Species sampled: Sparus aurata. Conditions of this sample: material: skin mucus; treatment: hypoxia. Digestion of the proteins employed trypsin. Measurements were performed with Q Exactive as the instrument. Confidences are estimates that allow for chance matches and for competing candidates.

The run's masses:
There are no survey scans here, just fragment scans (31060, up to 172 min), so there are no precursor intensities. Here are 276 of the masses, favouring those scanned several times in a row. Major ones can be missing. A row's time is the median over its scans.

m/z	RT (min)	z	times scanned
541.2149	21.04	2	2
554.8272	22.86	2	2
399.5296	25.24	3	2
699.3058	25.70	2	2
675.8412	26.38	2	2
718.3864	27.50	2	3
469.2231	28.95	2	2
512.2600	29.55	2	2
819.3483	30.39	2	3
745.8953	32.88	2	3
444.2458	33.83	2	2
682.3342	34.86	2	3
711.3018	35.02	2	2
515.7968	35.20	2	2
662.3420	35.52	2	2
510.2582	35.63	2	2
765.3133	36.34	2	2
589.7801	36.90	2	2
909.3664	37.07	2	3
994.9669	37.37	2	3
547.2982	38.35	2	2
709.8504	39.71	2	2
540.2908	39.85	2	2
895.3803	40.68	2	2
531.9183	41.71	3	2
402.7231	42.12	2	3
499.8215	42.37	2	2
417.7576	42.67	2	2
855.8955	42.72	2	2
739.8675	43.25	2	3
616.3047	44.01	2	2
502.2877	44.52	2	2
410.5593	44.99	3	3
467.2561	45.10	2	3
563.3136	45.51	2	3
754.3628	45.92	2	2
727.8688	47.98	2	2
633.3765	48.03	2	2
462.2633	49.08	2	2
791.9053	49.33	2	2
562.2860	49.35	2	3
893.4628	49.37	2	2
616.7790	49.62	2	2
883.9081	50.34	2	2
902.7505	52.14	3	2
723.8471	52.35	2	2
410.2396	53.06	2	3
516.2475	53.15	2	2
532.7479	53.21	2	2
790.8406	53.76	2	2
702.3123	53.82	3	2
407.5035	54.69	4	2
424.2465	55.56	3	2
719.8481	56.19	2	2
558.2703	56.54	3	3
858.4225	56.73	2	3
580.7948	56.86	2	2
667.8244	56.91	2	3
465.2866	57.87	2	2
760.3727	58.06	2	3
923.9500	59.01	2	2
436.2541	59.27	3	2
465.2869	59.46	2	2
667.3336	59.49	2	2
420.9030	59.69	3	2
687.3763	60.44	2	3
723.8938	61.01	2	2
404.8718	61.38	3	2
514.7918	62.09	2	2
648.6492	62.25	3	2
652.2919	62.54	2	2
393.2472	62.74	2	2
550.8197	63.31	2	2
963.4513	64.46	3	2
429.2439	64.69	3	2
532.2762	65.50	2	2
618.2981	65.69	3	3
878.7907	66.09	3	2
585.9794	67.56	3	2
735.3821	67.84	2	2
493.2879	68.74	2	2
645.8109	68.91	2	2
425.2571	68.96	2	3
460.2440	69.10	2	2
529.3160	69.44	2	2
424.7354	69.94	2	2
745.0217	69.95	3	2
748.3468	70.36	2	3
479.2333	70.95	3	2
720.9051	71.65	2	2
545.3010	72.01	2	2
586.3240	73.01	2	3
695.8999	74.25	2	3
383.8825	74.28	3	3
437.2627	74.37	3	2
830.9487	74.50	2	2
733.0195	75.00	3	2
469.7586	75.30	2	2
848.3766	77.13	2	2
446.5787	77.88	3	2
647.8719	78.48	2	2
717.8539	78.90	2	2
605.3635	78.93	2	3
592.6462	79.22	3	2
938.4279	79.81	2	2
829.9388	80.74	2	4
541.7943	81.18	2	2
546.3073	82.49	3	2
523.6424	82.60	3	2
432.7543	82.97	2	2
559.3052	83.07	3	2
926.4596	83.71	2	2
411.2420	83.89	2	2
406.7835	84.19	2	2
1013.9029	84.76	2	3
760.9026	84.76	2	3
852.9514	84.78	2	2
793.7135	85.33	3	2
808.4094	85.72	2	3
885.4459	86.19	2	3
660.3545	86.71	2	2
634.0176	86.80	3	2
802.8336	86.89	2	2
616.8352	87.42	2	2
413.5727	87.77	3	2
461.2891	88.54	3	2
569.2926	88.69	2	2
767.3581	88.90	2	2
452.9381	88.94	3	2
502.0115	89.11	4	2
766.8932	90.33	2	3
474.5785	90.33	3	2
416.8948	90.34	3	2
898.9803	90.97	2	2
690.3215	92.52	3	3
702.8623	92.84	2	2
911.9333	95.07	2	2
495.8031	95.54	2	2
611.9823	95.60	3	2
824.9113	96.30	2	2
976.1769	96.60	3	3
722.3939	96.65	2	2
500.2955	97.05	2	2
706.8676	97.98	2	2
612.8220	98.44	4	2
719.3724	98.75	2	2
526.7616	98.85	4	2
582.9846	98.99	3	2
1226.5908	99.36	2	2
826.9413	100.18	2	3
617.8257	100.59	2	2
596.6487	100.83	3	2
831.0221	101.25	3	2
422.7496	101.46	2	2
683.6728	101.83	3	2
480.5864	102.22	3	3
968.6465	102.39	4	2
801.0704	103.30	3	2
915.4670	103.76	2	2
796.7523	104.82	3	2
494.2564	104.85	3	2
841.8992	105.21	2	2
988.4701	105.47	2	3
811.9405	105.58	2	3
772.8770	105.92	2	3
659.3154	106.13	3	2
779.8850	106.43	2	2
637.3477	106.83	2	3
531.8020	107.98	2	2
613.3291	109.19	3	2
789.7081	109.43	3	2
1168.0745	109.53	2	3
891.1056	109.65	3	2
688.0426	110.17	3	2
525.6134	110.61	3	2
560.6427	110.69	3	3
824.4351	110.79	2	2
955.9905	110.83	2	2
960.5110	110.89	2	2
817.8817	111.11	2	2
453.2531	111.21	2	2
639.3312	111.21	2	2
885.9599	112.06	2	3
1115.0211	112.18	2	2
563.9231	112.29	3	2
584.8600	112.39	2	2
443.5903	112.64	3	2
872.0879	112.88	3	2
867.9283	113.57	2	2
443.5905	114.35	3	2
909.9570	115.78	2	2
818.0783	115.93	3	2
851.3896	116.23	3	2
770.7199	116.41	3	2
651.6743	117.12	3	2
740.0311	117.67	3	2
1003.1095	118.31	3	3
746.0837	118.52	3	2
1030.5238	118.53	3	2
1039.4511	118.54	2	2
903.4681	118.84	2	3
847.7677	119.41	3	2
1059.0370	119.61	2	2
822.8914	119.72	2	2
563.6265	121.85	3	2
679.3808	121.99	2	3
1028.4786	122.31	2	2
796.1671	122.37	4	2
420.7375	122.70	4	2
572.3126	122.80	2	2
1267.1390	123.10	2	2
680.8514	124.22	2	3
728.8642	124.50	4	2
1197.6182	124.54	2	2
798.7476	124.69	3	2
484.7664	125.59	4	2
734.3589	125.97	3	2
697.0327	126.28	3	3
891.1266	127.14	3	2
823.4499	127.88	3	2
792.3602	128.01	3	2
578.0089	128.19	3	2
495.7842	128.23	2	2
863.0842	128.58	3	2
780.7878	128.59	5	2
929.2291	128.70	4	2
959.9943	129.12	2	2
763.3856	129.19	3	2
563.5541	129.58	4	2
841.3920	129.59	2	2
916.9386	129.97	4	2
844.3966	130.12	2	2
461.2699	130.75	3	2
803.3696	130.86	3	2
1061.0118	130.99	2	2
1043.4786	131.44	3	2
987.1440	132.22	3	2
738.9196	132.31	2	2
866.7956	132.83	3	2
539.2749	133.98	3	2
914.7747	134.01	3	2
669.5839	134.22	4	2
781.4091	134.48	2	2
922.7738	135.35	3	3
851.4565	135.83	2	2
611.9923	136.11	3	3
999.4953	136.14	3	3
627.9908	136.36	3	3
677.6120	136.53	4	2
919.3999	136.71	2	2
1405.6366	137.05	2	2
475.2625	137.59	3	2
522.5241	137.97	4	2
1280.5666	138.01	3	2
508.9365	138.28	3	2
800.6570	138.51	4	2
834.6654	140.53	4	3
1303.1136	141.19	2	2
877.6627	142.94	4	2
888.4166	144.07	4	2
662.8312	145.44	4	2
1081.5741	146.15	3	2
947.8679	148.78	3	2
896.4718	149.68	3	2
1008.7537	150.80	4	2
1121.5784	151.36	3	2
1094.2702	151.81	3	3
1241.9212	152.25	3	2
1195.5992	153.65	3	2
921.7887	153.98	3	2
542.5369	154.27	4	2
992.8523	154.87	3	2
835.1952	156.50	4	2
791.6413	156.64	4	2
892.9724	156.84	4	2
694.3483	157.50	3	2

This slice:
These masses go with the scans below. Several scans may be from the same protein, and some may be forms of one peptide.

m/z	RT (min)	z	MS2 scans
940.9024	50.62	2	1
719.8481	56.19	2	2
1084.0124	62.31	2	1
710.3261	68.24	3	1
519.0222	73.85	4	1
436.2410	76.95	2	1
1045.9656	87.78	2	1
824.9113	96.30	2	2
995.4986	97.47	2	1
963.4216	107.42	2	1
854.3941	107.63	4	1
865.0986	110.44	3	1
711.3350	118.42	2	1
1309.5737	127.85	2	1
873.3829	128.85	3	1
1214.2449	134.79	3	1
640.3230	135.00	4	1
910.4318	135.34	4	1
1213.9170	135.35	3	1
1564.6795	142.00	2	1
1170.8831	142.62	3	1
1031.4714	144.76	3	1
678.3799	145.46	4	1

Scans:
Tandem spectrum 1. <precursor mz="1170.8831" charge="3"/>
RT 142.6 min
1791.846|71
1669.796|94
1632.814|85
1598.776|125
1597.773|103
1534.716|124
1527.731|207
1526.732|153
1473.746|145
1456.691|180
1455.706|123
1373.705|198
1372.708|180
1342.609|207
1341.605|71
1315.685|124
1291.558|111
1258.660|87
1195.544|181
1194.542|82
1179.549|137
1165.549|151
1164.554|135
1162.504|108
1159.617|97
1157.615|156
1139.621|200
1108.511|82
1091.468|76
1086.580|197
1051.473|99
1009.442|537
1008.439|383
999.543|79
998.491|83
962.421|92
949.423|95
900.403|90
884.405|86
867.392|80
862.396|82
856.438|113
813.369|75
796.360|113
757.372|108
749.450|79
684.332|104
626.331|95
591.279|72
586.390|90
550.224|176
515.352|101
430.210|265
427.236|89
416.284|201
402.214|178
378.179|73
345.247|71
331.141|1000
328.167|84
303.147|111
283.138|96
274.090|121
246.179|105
Fragment assignments: {"246.18": "y2", "345.25": "y3", "416.28": "y4", "515.35": "y5", "586.39": "y6", "749.45": "y7", "999.54": "y9", "1086.58": "y10", "1157.62": "y11", "1258.66": "y12", "1315.69": "y13", "1372.71": "y14", "1473.75": "y15", "1791.85": "y18", "331.14": "b3", "430.21": "b4", "626.33": "b6", "757.37": "b7", "856.44": "b8", "303.15": "a3", "402.21": "a4", "328.17": "int(PVM)", "427.24": "int(VPVM)", "684.33": "int(PVMVEQ)", "1373.71": "y14 isotope"}
Proposed peptides:
- C[Carbamidomethyl]GLVPVMVEQYDEAQC[Carbamidomethyl]GTTGGTASSYYAVAVVK [0.99]
Protein: Serotransferrin (Tf, F2YLA1)

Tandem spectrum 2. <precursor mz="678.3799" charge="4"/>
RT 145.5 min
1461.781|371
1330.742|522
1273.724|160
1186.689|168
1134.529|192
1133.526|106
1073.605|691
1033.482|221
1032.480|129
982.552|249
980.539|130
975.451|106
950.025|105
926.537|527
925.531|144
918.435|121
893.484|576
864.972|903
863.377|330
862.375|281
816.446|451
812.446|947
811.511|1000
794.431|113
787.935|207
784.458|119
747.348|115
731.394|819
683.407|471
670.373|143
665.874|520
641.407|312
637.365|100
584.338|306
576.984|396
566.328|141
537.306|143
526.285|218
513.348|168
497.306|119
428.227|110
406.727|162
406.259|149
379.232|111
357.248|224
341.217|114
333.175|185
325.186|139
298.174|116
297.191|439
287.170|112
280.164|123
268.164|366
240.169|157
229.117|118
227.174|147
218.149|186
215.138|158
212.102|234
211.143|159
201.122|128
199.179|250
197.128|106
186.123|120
Fragment assignments: {"357.25": "y3", "513.35": "y4", "641.41": "y5", "811.51": "y7", "406.26": "y7^2", "926.54": "y8", "1073.61": "y9", "537.31": "y9^2", "1186.69": "y10", "1273.72": "y11", "637.37": "y11^2", "1330.74": "y12", "665.87": "y12^2", "1461.78": "y13", "731.39": "y13^2", "787.94": "y14^2", "816.45": "y15^2", "864.97": "y16^2", "576.98": "y16^3", "893.48": "y17^2", "950.03": "y18^2", "287.17": "b3", "497.31": "b5", "584.34": "b6", "683.41": "b7", "812.45": "b8", "406.73": "b8^2", "925.53": "b9", "982.55": "b10", "566.33": "b6-H2O", "794.43": "b8-H2O", "784.46": "a8", "186.12": "int(GK)", "201.12": "int(LS)", "211.14": "int(PL)", "212.10": "int(GPG)", "229.12": "int(VE)", "268.16": "int(LGP)", "280.16": "int(PLS-H2O)", "298.17": "int(PLS)", "325.19": "int(LGPG)", "526.29": "int(PLSVE)"}
Proposed peptides:
- TGKPLSVELGPGIMGSIFDGIQRPLK [0.99]
Protein: H(+)-transporting two-sector ATPase (ATP6V1A, A0A671TRX5)
Apparently also in the isolation window: ILNSLELLTGLDEDAVDAK/3 at m/z 677.03, with y2 218.15, b2 227.17, y3 333.18, b3 341.22, b6 670.37, y7 747.35, y8 862.38, y10 1032.48, y11 1133.53

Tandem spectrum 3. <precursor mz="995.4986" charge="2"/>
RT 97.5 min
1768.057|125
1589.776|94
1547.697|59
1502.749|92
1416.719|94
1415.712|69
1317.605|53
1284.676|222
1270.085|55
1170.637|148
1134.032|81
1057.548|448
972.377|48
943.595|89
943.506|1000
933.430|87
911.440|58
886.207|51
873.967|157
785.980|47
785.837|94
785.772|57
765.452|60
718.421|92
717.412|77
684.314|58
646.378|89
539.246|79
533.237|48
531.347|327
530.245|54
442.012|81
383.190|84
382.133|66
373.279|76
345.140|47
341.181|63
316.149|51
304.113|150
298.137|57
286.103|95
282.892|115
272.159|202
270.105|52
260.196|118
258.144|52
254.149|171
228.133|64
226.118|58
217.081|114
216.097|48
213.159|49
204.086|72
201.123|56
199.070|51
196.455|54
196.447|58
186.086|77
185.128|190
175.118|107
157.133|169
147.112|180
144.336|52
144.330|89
Fragment assignments: {"147.11": "y1", "260.20": "y2", "373.28": "y3", "531.35": "y5", "646.38": "y6", "717.41": "y7", "943.51": "y9", "1057.55": "y10", "1170.64": "y11", "1284.68": "y12", "1415.71": "y13", "1502.75": "y14", "1589.78": "y15", "185.13": "b2", "272.16": "b3", "933.43": "b9", "254.15": "b3-H2O", "383.19": "b4-H2O", "157.13": "a2", "199.07": "int(SE-H2O)", "201.12": "int(LS)", "217.08": "int(SE)", "228.13": "int(NL)", "286.10": "int(SES-H2O)", "298.14": "int(PEA)", "304.11": "int(SES)", "345.14": "int(ADGT)", "1416.72": "y13 isotope"}
Proposed peptides:
- ALSESSMNLNPEADGTIIK [0.90]
Protein: Ribosome-recycling factor, mitochondrial (MRRF, A0A671XT57)

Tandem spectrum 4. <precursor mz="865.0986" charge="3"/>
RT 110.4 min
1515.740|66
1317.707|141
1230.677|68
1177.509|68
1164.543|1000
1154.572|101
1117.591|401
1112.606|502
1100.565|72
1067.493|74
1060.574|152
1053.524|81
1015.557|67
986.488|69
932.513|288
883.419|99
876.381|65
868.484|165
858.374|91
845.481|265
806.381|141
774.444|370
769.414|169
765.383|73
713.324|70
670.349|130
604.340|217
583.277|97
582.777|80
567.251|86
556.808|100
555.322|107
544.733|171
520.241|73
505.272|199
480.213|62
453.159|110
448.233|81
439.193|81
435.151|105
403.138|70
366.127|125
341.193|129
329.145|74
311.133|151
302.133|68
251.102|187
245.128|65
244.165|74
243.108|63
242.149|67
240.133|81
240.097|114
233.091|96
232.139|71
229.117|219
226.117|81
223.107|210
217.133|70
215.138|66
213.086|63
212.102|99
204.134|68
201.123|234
Fragment assignments: {"232.14": "y2", "505.27": "y5", "604.34": "y6", "774.44": "y8", "845.48": "y9", "932.51": "y10", "1060.57": "y11", "1117.59": "y12", "1230.68": "y13", "1317.71": "y14", "329.15": "b3", "713.32": "b6", "876.38": "b7", "1177.51": "b10", "1100.57": "y12-NH3", "240.10": "b2-H2O", "311.13": "b3-H2O", "439.19": "b4-H2O", "567.25": "b5-H2O", "858.37": "b7-H2O", "242.15": "int(AGI)", "302.13": "int(TEA)"}
Proposed peptides:
- EQAQQQYTEAVSLGQSAGIVSSVGR [0.99]
Protein: Inter-alpha-trypsin inhibitor heavy chain 3b, tandem duplicate 2 (itih3b.2, A0A671YDN4)

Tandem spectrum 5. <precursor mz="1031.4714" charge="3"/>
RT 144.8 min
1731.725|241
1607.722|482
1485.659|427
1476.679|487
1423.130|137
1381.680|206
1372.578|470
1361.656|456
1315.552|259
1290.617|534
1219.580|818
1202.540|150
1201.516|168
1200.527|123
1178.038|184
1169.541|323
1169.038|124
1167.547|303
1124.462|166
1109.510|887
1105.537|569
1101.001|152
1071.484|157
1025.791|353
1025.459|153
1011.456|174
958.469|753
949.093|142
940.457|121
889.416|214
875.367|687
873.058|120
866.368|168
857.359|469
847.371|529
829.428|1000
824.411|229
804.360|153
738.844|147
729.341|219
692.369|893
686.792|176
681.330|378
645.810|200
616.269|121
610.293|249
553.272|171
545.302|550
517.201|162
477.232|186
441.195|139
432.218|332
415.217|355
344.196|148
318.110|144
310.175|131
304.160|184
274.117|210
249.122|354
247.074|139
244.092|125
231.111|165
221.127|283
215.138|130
Fragment assignments: {"304.16": "y2", "432.22": "y3", "545.30": "y4", "692.37": "y5", "829.43": "y6", "415.22": "y6^2", "958.47": "y7", "1105.54": "y8", "553.27": "y8^2", "1219.58": "y9", "610.29": "y9^2", "1290.62": "y10", "645.81": "y10^2", "1361.66": "y11", "681.33": "y11^2", "1476.68": "y12", "738.84": "y12^2", "1607.72": "y13", "804.36": "y13^2", "889.42": "y15^2", "1011.46": "y17^2", "1109.51": "y19^2", "1178.04": "y20^2", "249.12": "b2", "477.23": "b4", "875.37": "b7", "1071.48": "b9", "1200.53": "b10", "1315.55": "b11", "1372.58": "b12", "686.79": "b12^2", "1485.66": "b13", "1731.73": "b15", "866.37": "b15^2", "940.46": "y7-H2O", "1101.00": "y19-NH3^2", "1169.04": "y20-H2O^2", "231.11": "b2-H2O", "344.20": "b3-H2O", "857.36": "b7-H2O", "221.13": "a2", "847.37": "a7", "1025.46": "parent-H2O^3", "1025.79": "parent-NH3^3", "215.14": "int(TL)", "247.07": "int(MD)", "318.11": "int(MDA)", "441.20": "int(PVED)", "1169.54": "y20-H2O^2 isotope"}
Proposed peptides:
- FTLDC[Carbamidomethyl]THPVEDGIMDAANFEHFLQER [0.99]
Protein: Large ribosomal subunit protein eL22 (A0A671VHW6)

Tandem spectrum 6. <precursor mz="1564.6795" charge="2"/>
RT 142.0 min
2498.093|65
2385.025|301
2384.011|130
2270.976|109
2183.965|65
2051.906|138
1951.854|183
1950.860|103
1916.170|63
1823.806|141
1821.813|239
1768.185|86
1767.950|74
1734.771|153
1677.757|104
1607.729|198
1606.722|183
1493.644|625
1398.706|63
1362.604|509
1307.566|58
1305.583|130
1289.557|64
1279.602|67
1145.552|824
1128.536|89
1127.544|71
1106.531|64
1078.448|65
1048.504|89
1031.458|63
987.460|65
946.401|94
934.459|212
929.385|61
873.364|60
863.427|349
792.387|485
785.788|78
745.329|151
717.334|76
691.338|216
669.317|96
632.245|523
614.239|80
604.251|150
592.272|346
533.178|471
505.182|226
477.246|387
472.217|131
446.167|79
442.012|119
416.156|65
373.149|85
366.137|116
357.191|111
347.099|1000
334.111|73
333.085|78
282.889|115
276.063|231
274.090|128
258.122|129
Fragment assignments: {"477.25": "y4", "592.27": "y5", "691.34": "y6", "792.39": "y7", "863.43": "y8", "934.46": "y9", "1048.50": "y10", "1145.55": "y11", "1305.58": "y12", "1362.60": "y13", "1493.64": "y14", "1606.72": "y15", "1677.76": "y16", "1734.77": "y17", "1821.81": "y18", "1950.86": "y19", "2051.91": "y20", "2384.01": "y23", "276.06": "b2", "347.10": "b3", "533.18": "b4", "632.25": "b5", "745.33": "b6", "946.40": "b8", "1127.54": "y11-H2O", "1128.54": "y11-NH3", "614.24": "b5-H2O", "505.18": "a4", "604.25": "a5", "717.33": "a6", "258.12": "int(AW)", "333.09": "int(DGC[Carbamidomethyl])", "357.19": "int(AWV)", "373.15": "int(DAW)", "446.17": "int(DGC[Carbamidomethyl]L)", "472.22": "int(DAWV)", "1607.73": "y15 isotope", "1951.85": "y19 isotope", "2385.03": "y23 isotope"}
Proposed peptides:
- C[Carbamidomethyl]DAWVINSMTESGAIMGC[Carbamidomethyl]PNAATVDGC[Carbamidomethyl]LK [0.99]
Protein: Serotransferrin (Tf, F2YLA1)

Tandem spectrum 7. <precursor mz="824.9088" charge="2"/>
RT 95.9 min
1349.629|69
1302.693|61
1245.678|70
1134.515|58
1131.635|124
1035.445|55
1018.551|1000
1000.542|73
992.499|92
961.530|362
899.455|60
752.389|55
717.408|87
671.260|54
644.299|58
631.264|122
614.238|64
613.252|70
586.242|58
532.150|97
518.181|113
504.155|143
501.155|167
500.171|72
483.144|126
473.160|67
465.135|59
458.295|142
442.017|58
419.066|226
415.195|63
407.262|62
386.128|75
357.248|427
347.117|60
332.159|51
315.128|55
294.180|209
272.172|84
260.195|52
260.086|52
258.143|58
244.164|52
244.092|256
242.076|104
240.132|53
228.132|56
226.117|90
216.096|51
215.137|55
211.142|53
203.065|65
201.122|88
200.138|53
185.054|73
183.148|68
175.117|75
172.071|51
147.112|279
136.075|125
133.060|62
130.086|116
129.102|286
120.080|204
Fragment assignments: {"147.11": "y1", "260.20": "y2", "357.25": "y3", "458.30": "y4", "717.41": "y7", "961.53": "y9", "1018.55": "y10", "1131.64": "y11", "1245.68": "y12", "1302.69": "y13", "203.07": "b2", "260.09": "b3", "347.12": "b4", "518.18": "b6", "631.26": "b7", "129.10": "y1-H2O", "130.09": "y1-NH3", "1000.54": "y10-H2O", "185.05": "b2-H2O", "242.08": "b3-H2O", "386.13": "b5-H2O", "500.17": "b6-H2O", "501.16": "b6-NH3", "613.25": "b7-H2O", "614.24": "b7-NH3", "671.26": "b8-NH3", "172.07": "int(GN)", "183.15": "int(PL-CO)", "200.14": "int(NI-CO)", "211.14": "int(PL)", "228.13": "int(NI)", "332.16": "int(PFS)", "120.08": "Imm-F"}
Proposed peptides:
- DSGSGNIGPFSTATPLK [0.99]
Protein: C1q domain-containing protein (LOC115576181, A0A671XYN3)

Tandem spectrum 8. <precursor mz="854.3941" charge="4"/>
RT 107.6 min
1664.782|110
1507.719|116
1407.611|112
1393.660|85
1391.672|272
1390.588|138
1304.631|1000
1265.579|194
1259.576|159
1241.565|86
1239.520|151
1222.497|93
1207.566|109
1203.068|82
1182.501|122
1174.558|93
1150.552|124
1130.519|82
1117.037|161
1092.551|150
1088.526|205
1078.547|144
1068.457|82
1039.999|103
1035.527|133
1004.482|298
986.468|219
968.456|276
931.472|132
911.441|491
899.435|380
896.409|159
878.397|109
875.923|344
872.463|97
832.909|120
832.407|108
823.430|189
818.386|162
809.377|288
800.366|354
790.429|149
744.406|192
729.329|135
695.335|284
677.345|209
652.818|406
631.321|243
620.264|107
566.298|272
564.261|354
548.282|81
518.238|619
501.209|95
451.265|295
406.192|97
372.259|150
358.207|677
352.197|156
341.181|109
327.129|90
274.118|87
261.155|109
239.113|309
Fragment assignments: {"261.16": "y2", "358.21": "y3", "518.24": "y4", "631.32": "y5", "744.41": "y6", "872.46": "y7", "1035.53": "y8", "1150.55": "y9", "1265.58": "y10", "1507.72": "y12", "832.41": "y14^2", "875.92": "y15^2", "911.44": "y16^2", "1004.48": "y17^2", "1040.00": "y18^2", "1088.53": "y19^2", "1117.04": "y20^2", "239.11": "b2", "352.20": "b3", "451.27": "b4", "695.34": "b6", "809.38": "b7", "896.41": "b8", "1068.46": "b10", "1182.50": "b11", "1239.52": "b12", "620.26": "b12^2", "1407.61": "b14", "341.18": "y3-NH3", "501.21": "y4-NH3", "548.28": "b5-H2O", "878.40": "b8-H2O", "1222.50": "b12-NH3", "1390.59": "b14-NH3", "832.91": "y14^2 isotope"}
Proposed peptides:
- HTIVDENSN[Deamidated]GNGPAWASGVNKDDYQLIC[Carbamidomethyl]PNK [0.65]
- HTIVDENSNGN[Deamidated]GPAWASGVNKDDYQLIC[Carbamidomethyl]PNK [0.25]
The doubt is over which residue is modified.
Protein: Serotransferrin (Tf, F2YLA1)

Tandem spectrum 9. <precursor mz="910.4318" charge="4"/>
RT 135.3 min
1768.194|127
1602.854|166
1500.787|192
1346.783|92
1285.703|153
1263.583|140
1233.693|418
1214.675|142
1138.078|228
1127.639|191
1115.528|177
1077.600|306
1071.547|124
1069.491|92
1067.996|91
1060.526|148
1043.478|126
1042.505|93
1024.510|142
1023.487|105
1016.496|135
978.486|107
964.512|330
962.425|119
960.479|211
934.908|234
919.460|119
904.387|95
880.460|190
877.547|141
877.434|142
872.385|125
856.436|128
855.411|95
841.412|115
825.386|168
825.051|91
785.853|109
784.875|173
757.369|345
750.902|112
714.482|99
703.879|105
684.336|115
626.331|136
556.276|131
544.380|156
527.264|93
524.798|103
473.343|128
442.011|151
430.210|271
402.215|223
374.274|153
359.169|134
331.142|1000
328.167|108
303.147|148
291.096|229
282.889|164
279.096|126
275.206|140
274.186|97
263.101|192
Against scan 1, the neutral mass is about 128.07 Da heavier. The peaks in common include that scan's b3, b4, b6, b7 and b8. Shifted by that mass: that scan's y9 to 1127.64 (y10 here), y10 to 1214.68 (y11 here), y11 to 1285.70 (y12 here), y14 to 1500.79 (y15 here).
Fragment assignments: {"275.21": "y2", "374.27": "y3", "473.34": "y4", "544.38": "y5", "714.48": "y7", "877.55": "y8", "1127.64": "y10", "1214.68": "y11", "1285.70": "y12", "1500.79": "y15", "750.90": "y15^2", "880.46": "y18^2", "960.48": "y19^2", "1024.51": "y20^2", "1263.58": "y24^2", "331.14": "b3", "430.21": "b4", "527.26": "b5", "626.33": "b6", "757.37": "b7", "856.44": "b8", "1115.53": "y22-H2O^2", "303.15": "a3", "402.22": "a4", "279.10": "int(YD)", "328.17": "int(PVM)", "556.28": "int(PVMVE)", "684.34": "int(PVMVEQ)"}
Proposed peptides:
- C[Carbamidomethyl]GLVPVMVEQYDEAQC[Carbamidomethyl]GTTGGTASSYYAVAVVKK [0.99]
Protein: Serotransferrin (Tf, F2YLA1)

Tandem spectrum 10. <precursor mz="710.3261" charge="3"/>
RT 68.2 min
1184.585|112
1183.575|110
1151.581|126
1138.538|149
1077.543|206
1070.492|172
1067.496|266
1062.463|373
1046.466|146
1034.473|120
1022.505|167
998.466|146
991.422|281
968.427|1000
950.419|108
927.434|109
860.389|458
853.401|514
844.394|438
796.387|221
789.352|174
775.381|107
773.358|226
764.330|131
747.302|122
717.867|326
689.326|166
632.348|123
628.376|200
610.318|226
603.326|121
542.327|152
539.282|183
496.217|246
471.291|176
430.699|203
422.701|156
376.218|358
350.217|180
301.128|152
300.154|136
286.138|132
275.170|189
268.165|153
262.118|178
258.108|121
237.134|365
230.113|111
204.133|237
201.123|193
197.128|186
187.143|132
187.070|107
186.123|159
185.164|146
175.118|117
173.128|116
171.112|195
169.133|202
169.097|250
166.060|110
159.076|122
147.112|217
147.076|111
Fragment assignments: {"147.11": "y1", "204.13": "y2", "275.17": "y3", "376.22": "y4", "539.28": "y5", "610.32": "y6", "796.39": "y8", "853.40": "y9", "968.43": "y10", "1067.50": "y11", "1138.54": "y12", "789.35": "b7", "860.39": "b8", "430.70": "b8^2", "991.42": "b9", "496.22": "b9^2", "1062.46": "b10", "186.12": "y2-H2O", "950.42": "y10-H2O", "197.13": "b2-CH4SO", "927.43": "b9-CH4SO", "998.47": "b10-CH4SO", "1034.47": "a10", "159.08": "int(GE-CO)", "171.11": "int(AV)", "187.07": "int(GE)", "230.11": "int(TAG)", "258.11": "int(GEA)", "286.14": "int(AVD)"}
Proposed peptides:
- IM[Oxidation]RGEADAMAVDGGEAYTAGK [0.65]
- IMRGEADAM[Oxidation]AVDGGEAYTAGK [0.35]
The doubt is over which residue is modified.
Protein: Serotransferrin (Tf, F2YLA1)

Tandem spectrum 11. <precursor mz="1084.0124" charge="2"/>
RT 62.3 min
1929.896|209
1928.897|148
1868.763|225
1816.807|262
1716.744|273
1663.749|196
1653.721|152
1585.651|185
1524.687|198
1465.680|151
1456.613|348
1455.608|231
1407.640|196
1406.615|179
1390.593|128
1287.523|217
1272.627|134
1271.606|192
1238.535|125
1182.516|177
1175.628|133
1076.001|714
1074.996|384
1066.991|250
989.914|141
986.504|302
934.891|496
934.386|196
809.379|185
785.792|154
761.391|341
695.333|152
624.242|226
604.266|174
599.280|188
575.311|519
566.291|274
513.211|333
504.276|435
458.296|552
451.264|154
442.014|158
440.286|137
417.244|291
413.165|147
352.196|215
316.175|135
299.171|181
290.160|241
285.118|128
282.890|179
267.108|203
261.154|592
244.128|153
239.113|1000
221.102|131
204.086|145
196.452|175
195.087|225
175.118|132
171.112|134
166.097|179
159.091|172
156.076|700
Fragment assignments: {"261.15": "y2", "417.24": "y4", "504.28": "y5", "575.31": "y6", "761.39": "y7", "986.50": "y10", "1271.61": "y13", "1716.74": "y17", "1928.90": "y19", "239.11": "b2", "352.20": "b3", "451.26": "b4", "566.29": "b5", "695.33": "b6", "809.38": "b7", "1238.54": "b12", "1406.62": "b14", "1663.75": "b16", "244.13": "y2-NH3", "221.10": "b2-H2O", "1075.00": "parent-H2O^2", "159.09": "Imm-W", "1929.90": "y19 isotope"}
Proposed peptides:
- HTIVDENSNGNGPAWASGVNK [0.99]
Protein: Serotransferrin (Tf, F2YLA1)

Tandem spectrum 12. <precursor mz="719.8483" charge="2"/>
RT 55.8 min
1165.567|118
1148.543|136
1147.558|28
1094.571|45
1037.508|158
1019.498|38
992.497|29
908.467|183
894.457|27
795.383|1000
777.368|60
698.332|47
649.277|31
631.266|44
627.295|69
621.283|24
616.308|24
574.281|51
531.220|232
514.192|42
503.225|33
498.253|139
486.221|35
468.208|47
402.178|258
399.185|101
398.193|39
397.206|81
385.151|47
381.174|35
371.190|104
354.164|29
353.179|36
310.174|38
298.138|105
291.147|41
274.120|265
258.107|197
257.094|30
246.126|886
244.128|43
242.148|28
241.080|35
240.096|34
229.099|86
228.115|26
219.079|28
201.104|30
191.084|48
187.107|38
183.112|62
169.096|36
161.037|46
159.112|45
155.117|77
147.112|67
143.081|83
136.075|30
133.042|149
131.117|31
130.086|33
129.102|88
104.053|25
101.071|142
Fragment assignments: {"147.11": "y1", "310.17": "y2", "397.21": "y3", "498.25": "y4", "627.30": "y5", "698.33": "y6", "795.38": "y7", "398.19": "y7^2", "908.47": "y8", "1037.51": "y9", "1165.57": "y10", "274.12": "b2", "402.18": "b3", "531.22": "b4", "129.10": "y1-H2O", "130.09": "y1-NH3", "777.37": "y7-H2O", "1019.50": "y9-H2O", "1147.56": "y10-H2O", "1148.54": "y10-NH3", "574.28": "y10-H2O^2", "385.15": "b3-NH3", "514.19": "b4-NH3", "133.04": "a1", "246.13": "a2", "503.23": "a4", "169.10": "int(PA)", "240.10": "int(QE-H2O)", "242.15": "int(LQ)", "258.11": "int(QE)", "298.14": "int(PAE)", "353.18": "int(LQE-H2O)", "371.19": "int(LQE)", "399.19": "int(PAET)", "649.28": "int(PAETSY)", "101.07": "Imm-Q", "136.08": "Imm-Y"}
Proposed peptides:
- C[Carbamidomethyl]LQEIPAETSYK [0.99]
Protein: Serotransferrin (Tf, F2YLA1)

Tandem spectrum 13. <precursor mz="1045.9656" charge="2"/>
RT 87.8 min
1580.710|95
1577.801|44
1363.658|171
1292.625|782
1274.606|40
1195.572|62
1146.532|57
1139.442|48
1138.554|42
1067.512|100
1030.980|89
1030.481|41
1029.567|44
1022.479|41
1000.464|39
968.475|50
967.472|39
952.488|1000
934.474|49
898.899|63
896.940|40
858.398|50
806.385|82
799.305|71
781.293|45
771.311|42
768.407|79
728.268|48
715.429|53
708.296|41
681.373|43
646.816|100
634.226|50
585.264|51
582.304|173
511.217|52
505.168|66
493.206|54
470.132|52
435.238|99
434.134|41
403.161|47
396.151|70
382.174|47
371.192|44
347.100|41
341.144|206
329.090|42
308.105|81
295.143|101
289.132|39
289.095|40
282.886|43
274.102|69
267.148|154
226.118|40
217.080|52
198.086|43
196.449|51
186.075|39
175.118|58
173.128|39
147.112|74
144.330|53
Fragment assignments: {"147.11": "y1", "435.24": "y3", "582.30": "y4", "681.37": "y5", "768.41": "y6", "952.49": "y8", "1067.51": "y9", "1138.55": "y10", "1195.57": "y11", "1292.63": "y12", "646.82": "y12^2", "1363.66": "y13", "1580.71": "y15", "898.90": "y17^2", "295.14": "b2", "382.17": "b3", "511.22": "b4", "728.27": "b6", "799.31": "b7", "1139.44": "b11", "934.47": "y8-H2O", "1274.61": "y12-H2O", "493.21": "b4-H2O", "781.29": "b7-H2O", "267.15": "a2", "771.31": "a7", "217.08": "int(SE)", "226.12": "int(APG)", "274.10": "int(SEG)", "289.10": "int(GC[Carbamidomethyl]A)", "289.13": "int(C[Carbamidomethyl]K)", "308.11": "int(FC[Carbamidomethyl])", "329.09": "int(EGC[Carbamidomethyl]-H2O)", "341.14": "int(PGAD)", "347.10": "int(EGC[Carbamidomethyl])", "371.19": "int(PSSV)", "434.13": "int(SEGC[Carbamidomethyl])"}
Proposed peptides:
- FFSEGC[Carbamidomethyl]APGADPSSVFC[Carbamidomethyl]KK [0.99]
Protein: Serotransferrin (Tf, F2YLA1)

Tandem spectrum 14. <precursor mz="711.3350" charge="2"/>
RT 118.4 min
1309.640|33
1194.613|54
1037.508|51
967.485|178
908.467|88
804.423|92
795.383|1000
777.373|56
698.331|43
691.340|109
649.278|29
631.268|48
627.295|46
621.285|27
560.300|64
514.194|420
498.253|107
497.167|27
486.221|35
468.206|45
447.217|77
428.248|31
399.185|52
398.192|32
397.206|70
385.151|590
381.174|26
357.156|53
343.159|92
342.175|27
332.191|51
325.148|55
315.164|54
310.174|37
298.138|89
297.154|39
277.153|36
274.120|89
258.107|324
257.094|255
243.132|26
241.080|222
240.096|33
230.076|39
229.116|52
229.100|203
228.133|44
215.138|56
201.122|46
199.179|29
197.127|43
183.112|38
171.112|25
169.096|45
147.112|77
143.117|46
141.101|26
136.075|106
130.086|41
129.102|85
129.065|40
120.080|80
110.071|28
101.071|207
Compared with scan 12, the neutral mass is about 17.03 Da lighter. Recurring here: that scan's y3, y4, y5, y6, y7, y7^2, y8 and y9. Moved by the same mass: that scan's b2 to 257.09, b3 to 385.15, b4 to 514.19.
Fragment assignments: {"147.11": "y1", "310.17": "y2", "397.21": "y3", "498.25": "y4", "627.30": "y5", "698.33": "y6", "795.38": "y7", "398.19": "y7^2", "908.47": "y8", "1037.51": "y9", "257.09": "b2", "385.15": "b3", "514.19": "b4", "129.10": "y1-H2O", "130.09": "y1-NH3", "777.37": "y7-H2O", "497.17": "b4-NH3", "229.10": "a2", "357.16": "a3", "141.10": "int(PA-CO)", "169.10": "int(PA)", "215.14": "int(EI-CO)", "240.10": "int(QE-H2O)", "243.13": "int(EI)", "258.11": "int(QE)", "298.14": "int(PAE)", "399.19": "int(PAET)", "649.28": "int(PAETSY)", "101.07": "Imm-Q", "136.08": "Imm-Y"}
Proposed peptides:
- C[Pyro-carbamidomethyl]LQEIPAETSYK [0.75]
Protein: Serotransferrin (Tf, F2YLA1), if the peptide is right

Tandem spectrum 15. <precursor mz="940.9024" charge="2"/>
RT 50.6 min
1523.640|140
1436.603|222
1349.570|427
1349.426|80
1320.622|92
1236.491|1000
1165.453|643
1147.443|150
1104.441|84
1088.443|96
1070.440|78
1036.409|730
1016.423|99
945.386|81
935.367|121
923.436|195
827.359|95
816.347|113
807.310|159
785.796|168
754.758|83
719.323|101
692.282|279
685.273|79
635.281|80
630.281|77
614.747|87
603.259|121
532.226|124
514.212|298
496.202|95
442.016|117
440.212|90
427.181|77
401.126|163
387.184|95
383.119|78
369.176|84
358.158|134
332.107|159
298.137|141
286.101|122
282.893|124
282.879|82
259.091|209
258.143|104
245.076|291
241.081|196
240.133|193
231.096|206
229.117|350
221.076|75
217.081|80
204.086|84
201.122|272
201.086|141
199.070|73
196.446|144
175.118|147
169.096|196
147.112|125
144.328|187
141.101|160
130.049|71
Fragment assignments: {"221.08": "y2", "692.28": "y6", "807.31": "y7", "935.37": "y8", "1036.41": "y9", "1165.45": "y10", "1236.49": "y11", "1349.57": "y12", "1436.60": "y13", "1523.64": "y14", "229.12": "b2", "358.16": "b3", "532.23": "b5", "1147.44": "y10-H2O", "427.18": "b4-H2O", "514.21": "b5-H2O", "201.12": "a2", "199.07": "int(ES-H2O)", "201.09": "int(AE)", "217.08": "int(ES)", "231.10": "int(ET)", "245.08": "int(DE)", "332.11": "int(DES)"}
Proposed peptides:
- IDESSLAETQDREADSD [0.99]
Protein: START domain-containing protein 10 (STARD10, A0A671VT45)

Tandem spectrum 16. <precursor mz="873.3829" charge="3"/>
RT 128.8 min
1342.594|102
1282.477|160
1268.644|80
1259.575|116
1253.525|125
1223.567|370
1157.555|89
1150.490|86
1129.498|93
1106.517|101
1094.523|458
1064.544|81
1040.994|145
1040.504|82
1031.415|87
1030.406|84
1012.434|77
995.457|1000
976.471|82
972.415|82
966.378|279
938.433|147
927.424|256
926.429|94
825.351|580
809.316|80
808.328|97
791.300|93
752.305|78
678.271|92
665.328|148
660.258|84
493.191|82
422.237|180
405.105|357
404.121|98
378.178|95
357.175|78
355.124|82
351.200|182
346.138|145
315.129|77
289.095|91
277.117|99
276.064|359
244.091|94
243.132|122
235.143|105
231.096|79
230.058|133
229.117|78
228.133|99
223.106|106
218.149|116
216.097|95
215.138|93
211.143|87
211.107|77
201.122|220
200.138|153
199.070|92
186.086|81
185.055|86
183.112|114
Fragment assignments: {"351.20": "y3", "422.24": "y4", "665.33": "y6", "825.35": "y7", "938.43": "y8", "995.46": "y9", "1094.52": "y10", "1223.57": "y11", "493.19": "b4", "678.27": "b6", "809.32": "b7", "1282.48": "b11", "808.33": "y7-NH3", "199.07": "b2-H2O", "346.14": "b3-H2O", "660.26": "b6-H2O", "791.30": "b7-H2O", "186.09": "int(GQ)", "200.14": "int(NI-CO)", "201.12": "int(EV-CO)", "211.11": "int(EV-H2O)", "215.14": "int(IE-CO)", "216.10": "int(EN-CO)", "228.13": "int(NI)", "229.12": "int(EV)", "231.10": "int(TE)", "243.13": "int(IE)", "244.09": "int(EN)", "277.12": "int(FE)", "315.13": "int(EGQ)", "357.18": "int(ENI)", "404.12": "int(C[Carbamidomethyl]NE)"}
Proposed peptides:
- ESFEGQMTEENIEVGIC[Carbamidomethyl]NEAGFK [0.99]
Protein: Proteasome subunit alpha type (PSMA2, A0A671WDG8)

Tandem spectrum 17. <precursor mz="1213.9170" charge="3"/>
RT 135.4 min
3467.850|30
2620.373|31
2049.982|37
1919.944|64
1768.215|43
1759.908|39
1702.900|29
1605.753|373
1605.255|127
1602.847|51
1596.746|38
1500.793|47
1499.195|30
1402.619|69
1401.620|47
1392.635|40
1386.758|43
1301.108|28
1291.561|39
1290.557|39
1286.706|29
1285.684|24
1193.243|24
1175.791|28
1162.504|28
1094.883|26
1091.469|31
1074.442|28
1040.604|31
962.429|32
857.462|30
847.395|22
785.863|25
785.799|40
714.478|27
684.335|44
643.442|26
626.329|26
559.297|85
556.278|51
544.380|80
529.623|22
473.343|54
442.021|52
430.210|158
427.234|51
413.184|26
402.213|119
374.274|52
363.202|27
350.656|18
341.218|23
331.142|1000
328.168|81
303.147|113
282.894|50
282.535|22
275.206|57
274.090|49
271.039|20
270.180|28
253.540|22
Fragment assignments: {"275.21": "y2", "374.27": "y3", "473.34": "y4", "544.38": "y5", "643.44": "y6", "714.48": "y7", "1040.60": "y9", "1386.76": "y13", "1500.79": "y15", "1702.90": "y17", "1759.91": "y18", "1919.94": "y19", "1605.26": "y30^2", "331.14": "b3", "430.21": "b4", "626.33": "b6", "1596.75": "y30-NH3^2", "303.15": "a3", "402.21": "a4", "270.18": "int(GLV)", "328.17": "int(PVM)", "341.22": "int(AVAV)", "427.23": "int(VPVM)", "556.28": "int(PVMVE)", "684.34": "int(PVMVEQ)", "1605.75": "y30^2 isotope"}
Proposed peptides:
- C[Carbamidomethyl]GLVPVMVEQYDEAQC[Carbamidomethyl]GTTGGTASSYYAVAVVKK as its M+1 isotope [0.80]
- C[Carbamidomethyl]GLVPVMVEQ[Deamidated]YDEAQC[Carbamidomethyl]GTTGGTASSYYAVAVVKK [0.05]
The extra dalton could be deamidation or an isotope peak.
Protein: Serotransferrin (Tf, F2YLA1)

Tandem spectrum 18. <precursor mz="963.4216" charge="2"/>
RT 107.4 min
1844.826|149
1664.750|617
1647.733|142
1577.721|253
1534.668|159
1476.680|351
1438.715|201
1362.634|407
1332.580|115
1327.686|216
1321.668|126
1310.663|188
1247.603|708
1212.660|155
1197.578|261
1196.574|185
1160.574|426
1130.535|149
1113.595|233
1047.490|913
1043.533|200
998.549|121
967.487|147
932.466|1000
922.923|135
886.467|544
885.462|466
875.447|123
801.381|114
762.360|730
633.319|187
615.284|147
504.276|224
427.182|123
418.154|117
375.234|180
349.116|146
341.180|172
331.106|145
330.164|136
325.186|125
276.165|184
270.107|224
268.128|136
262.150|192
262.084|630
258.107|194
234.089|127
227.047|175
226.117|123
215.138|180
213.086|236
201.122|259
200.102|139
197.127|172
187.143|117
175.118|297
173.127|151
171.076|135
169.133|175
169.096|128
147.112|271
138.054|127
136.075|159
Fragment assignments: {"175.12": "y1", "262.15": "y2", "375.23": "y3", "504.28": "y4", "633.32": "y5", "762.36": "y6", "875.45": "y7", "932.47": "y8", "1047.49": "y9", "1160.57": "y10", "1247.60": "y11", "1362.63": "y12", "1476.68": "y13", "1577.72": "y14", "1664.75": "y15", "262.08": "b2", "349.12": "b3", "1647.73": "y15-NH3", "331.11": "b3-H2O", "234.09": "a2", "173.13": "int(SL-CO)", "201.12": "int(SL)", "330.16": "int(ELS)", "418.15": "int(STND)"}
Proposed peptides:
- TC[Carbamidomethyl]STNDSLDGIEEELSR [0.99]
Protein: RAB3 GTPase activating protein subunit 2 (non-catalytic) (RAB3GAP2, A0A671VL03)
Apparently also in the isolation window: AQSATIGDTLSPAAATTAEEAMSVSHDTR/3 at m/z 963.79, with b2 200.10, y2 276.17, y5 615.28, y7 801.38, y12 1332.58, y14 1534.67, y18 1844.83

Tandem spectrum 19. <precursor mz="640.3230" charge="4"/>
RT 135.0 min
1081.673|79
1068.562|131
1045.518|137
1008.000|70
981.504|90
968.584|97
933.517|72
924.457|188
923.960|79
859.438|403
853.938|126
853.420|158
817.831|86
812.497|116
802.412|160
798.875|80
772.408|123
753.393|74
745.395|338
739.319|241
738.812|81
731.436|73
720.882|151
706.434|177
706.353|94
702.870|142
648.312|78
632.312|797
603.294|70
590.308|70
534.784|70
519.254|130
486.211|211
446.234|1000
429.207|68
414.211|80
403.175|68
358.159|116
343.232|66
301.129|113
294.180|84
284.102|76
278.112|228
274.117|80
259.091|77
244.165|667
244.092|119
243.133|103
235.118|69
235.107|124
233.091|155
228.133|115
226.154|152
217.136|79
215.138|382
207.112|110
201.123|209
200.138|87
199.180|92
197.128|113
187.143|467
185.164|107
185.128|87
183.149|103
Fragment assignments: {"187.14": "y3^2", "720.88": "y12^2", "802.41": "y13^2", "923.96": "y15^2", "1008.00": "y17^2", "215.14": "b2", "197.13": "b2-H2O"}
Proposed peptides:
- TLLESPANEYSADDRC[Carbamidomethyl]LIHLLK [0.85]
Protein: Zgc:158403 (zgc:158403, A0A671XXT1)

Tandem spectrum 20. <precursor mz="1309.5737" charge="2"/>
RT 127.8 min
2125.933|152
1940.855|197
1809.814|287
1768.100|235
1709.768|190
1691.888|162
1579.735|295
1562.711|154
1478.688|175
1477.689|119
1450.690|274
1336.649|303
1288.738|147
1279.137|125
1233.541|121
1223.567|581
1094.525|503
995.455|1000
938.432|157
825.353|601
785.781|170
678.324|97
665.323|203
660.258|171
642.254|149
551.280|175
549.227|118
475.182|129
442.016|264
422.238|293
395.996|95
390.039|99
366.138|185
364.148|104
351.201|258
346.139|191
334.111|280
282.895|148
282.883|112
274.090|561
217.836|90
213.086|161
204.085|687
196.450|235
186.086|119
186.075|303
The same neutral mass as scan 16, at another charge. Shared peaks include that scan's y3, y4, y6, y7, y8, y9, y10 and y11.
Fragment assignments: {"351.20": "y3", "422.24": "y4", "551.28": "y5", "665.32": "y6", "825.35": "y7", "938.43": "y8", "995.46": "y9", "1094.53": "y10", "1223.57": "y11", "1336.65": "y12", "1450.69": "y13", "1579.74": "y14", "1809.81": "y16", "1940.86": "y17", "2125.93": "y19", "364.15": "b3", "1562.71": "y14-NH3", "346.14": "b3-H2O", "475.18": "b4-H2O", "660.26": "b6-H2O", "186.09": "int(GQ)"}
Proposed peptides:
- ESFEGQMTEENIEVGIC[Carbamidomethyl]NEAGFK [0.99]
Protein: Proteasome subunit alpha type (PSMA2, A0A671WDG8)

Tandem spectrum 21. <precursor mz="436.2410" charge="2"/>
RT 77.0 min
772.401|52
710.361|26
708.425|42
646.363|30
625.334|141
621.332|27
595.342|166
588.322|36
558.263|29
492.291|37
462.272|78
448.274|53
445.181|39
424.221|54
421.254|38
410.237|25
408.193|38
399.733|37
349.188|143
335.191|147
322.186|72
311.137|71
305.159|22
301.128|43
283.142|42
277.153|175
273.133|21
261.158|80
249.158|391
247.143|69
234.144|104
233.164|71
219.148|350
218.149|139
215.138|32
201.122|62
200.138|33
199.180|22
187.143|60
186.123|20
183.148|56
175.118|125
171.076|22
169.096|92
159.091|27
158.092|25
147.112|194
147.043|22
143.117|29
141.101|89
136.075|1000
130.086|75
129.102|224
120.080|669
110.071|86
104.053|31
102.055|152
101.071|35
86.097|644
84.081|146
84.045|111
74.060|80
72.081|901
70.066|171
Fragment assignments: {"147.11": "y1", "218.15": "y2", "349.19": "y3", "462.27": "y4", "625.33": "y5", "772.40": "y6", "247.14": "b2", "129.10": "y1-H2O", "130.09": "y1-NH3", "200.14": "y2-H2O", "201.12": "y2-NH3", "219.15": "a2", "249.16": "int(YL-CO)", "277.15": "int(YL)", "283.14": "int(FY-CO)", "311.14": "int(FY)", "408.19": "int(YLM)", "424.22": "int(FYL)", "72.08": "Imm-V", "84.08": "Imm-K-NH3", "86.10": "Imm-L/I", "104.05": "Imm-M", "120.08": "Imm-F", "136.08": "Imm-Y"}
Proposed peptides:
- VFYLMAK [0.99]
Protein: Uncharacterized LOC115580777 (LOC115580779, A0A671W0E8)

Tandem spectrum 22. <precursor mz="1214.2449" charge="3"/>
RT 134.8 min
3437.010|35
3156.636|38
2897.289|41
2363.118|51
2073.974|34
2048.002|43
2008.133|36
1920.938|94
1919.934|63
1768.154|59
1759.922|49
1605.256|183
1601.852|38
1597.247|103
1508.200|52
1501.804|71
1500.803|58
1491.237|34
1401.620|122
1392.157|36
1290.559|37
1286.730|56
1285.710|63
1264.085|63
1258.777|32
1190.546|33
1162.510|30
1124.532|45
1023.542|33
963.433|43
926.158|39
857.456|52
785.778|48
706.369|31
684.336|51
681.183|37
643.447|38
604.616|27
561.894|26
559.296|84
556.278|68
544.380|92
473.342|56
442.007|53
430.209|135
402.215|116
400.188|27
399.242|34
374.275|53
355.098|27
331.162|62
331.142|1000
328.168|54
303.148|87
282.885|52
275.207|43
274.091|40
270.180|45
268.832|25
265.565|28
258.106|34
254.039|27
Fragment assignments: {"275.21": "y2", "374.28": "y3", "473.34": "y4", "544.38": "y5", "643.45": "y6", "1285.71": "y12", "1500.80": "y15", "1601.85": "y16", "1759.92": "y18", "1919.93": "y19", "2048.00": "y20", "2363.12": "y23", "1605.26": "y30^2", "331.14": "b3", "430.21": "b4", "303.15": "a3", "402.22": "a4", "258.11": "int(EQ)", "270.18": "int(GLV)", "328.17": "int(PVM)", "556.28": "int(PVMVE)", "684.34": "int(PVMVEQ)", "1501.80": "y15 isotope", "1920.94": "y19 isotope"}
Proposed peptides:
- C[Carbamidomethyl]GLVPVMVEQYDEAQC[Carbamidomethyl]GTTGGTASSYYAVAVVKK as its M+2 isotope [0.90]
Protein: Serotransferrin (Tf, F2YLA1)

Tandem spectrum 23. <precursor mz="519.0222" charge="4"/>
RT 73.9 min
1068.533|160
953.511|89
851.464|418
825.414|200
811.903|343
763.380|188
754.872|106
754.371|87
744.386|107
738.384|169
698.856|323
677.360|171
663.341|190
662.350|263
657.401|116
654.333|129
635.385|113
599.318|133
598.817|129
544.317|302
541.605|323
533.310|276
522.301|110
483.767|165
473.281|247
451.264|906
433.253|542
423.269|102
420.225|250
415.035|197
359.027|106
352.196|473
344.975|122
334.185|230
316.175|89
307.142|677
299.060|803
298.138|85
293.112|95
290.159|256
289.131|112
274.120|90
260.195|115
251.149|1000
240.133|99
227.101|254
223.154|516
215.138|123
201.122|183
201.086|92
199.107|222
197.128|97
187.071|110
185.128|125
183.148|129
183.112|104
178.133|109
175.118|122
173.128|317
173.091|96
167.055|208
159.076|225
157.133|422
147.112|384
Fragment assignments: {"147.11": "y1", "307.14": "y2", "420.23": "y3", "533.31": "y4", "662.35": "y5", "825.41": "y6", "953.51": "y7", "1068.53": "y8", "598.82": "y9^2", "663.34": "y10^2", "698.86": "y11^2", "763.38": "y12^2", "811.90": "y13^2", "541.61": "y13^3", "251.15": "b2", "352.20": "b3", "451.26": "b4", "677.36": "b6", "289.13": "y2-H2O", "654.33": "y10-H2O^2", "754.37": "y12-H2O^2", "334.19": "b3-H2O", "433.25": "b4-H2O", "223.15": "a2", "423.27": "a4", "173.09": "int(EA-CO)", "173.13": "int(TV-CO)", "183.11": "int(TV-H2O)", "197.13": "int(VP)", "199.11": "int(PE-CO)", "201.09": "int(EA)", "201.12": "int(TV)", "215.14": "int(LT)", "227.10": "int(PE)", "274.12": "int(LC[Carbamidomethyl])", "293.11": "int(YE)", "298.14": "int(PEA)", "599.32": "y9^2 isotope", "754.87": "y12-H2O^2 isotope"}
Proposed peptides:
- HLTVPEAEKDKYELLC[Carbamidomethyl]K [0.99]
Protein: Serotransferrin (Tf, F2YLA1)

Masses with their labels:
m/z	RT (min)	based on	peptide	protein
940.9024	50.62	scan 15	IDESSLAETQDREADSD	STARD10
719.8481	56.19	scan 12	C[Carbamidomethyl]LQEIPAETSYK	Serotransferrin (F2YLA1)
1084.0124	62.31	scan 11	HTIVDENSNGNGPAWASGVNK	Serotransferrin (F2YLA1)
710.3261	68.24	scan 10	IM[Oxidation]RGEADAMAVDGGEAYTAGK (site uncertain)	Serotransferrin (F2YLA1)
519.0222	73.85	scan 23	HLTVPEAEKDKYELLC[Carbamidomethyl]K	Serotransferrin (F2YLA1)
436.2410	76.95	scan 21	VFYLMAK	Uncharacterized LOC115580777 (A0A671W0E8)
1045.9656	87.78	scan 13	FFSEGC[Carbamidomethyl]APGADPSSVFC[Carbamidomethyl]KK	Serotransferrin (F2YLA1)
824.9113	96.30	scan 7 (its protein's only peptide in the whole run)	DSGSGNIGPFSTATPLK	C1q domain-containing protein (A0A671XYN3) (rests on one peptide)
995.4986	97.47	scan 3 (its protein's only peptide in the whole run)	ALSESSMNLNPEADGTIIK	MRRF (rests on one peptide)
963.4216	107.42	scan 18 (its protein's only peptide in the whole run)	TC[Carbamidomethyl]STNDSLDGIEEELSR	RAB3GAP2 (rests on one peptide)
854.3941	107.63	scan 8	HTIVDENSN[Deamidated]GNGPAWASGVNKDDYQLIC[Carbamidomethyl]PNK (site uncertain)	Serotransferrin (F2YLA1)
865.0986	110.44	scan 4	EQAQQQYTEAVSLGQSAGIVSSVGR	itih3b.2
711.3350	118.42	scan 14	C[Pyro-carbamidomethyl]LQEIPAETSYK (uncertain)	Serotransferrin (F2YLA1), if the peptide is right
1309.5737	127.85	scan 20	ESFEGQMTEENIEVGIC[Carbamidomethyl]NEAGFK	PSMA2
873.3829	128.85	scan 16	ESFEGQMTEENIEVGIC[Carbamidomethyl]NEAGFK	PSMA2
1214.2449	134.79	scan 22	C[Carbamidomethyl]GLVPVMVEQYDEAQC[Carbamidomethyl]GTTGGTASSYYAVAVVKK as its M+2 isotope	Serotransferrin (F2YLA1)
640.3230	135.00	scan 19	TLLESPANEYSADDRC[Carbamidomethyl]LIHLLK	Zgc:158403 (A0A671XXT1)
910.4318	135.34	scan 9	C[Carbamidomethyl]GLVPVMVEQYDEAQC[Carbamidomethyl]GTTGGTASSYYAVAVVKK	Serotransferrin (F2YLA1)
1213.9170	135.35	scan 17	C[Carbamidomethyl]GLVPVMVEQYDEAQC[Carbamidomethyl]GTTGGTASSYYAVAVVKK as its M+1 isotope (uncertain)	Serotransferrin (F2YLA1)
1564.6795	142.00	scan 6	C[Carbamidomethyl]DAWVINSMTESGAIMGC[Carbamidomethyl]PNAATVDGC[Carbamidomethyl]LK	Serotransferrin (F2YLA1)
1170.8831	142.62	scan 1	C[Carbamidomethyl]GLVPVMVEQYDEAQC[Carbamidomethyl]GTTGGTASSYYAVAVVK	Serotransferrin (F2YLA1)
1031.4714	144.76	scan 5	FTLDC[Carbamidomethyl]THPVEDGIMDAANFEHFLQER	Large ribosomal subunit protein eL22 (A0A671VHW6)
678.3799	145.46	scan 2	TGKPLSVELGPGIMGSIFDGIQRPLK	ATP6V1A

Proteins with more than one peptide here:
- Scans 1, 6, 8, 9, 10, 11, 12, 13, 17, 22 and 23: 9 peptides of Serotransferrin (Tf, F2YLA1). These scans cover residues 219-235, 353-381, 383-437, 481-499, 543-573 and 643-654 of its 691 residues. Scan 14 may belong here too.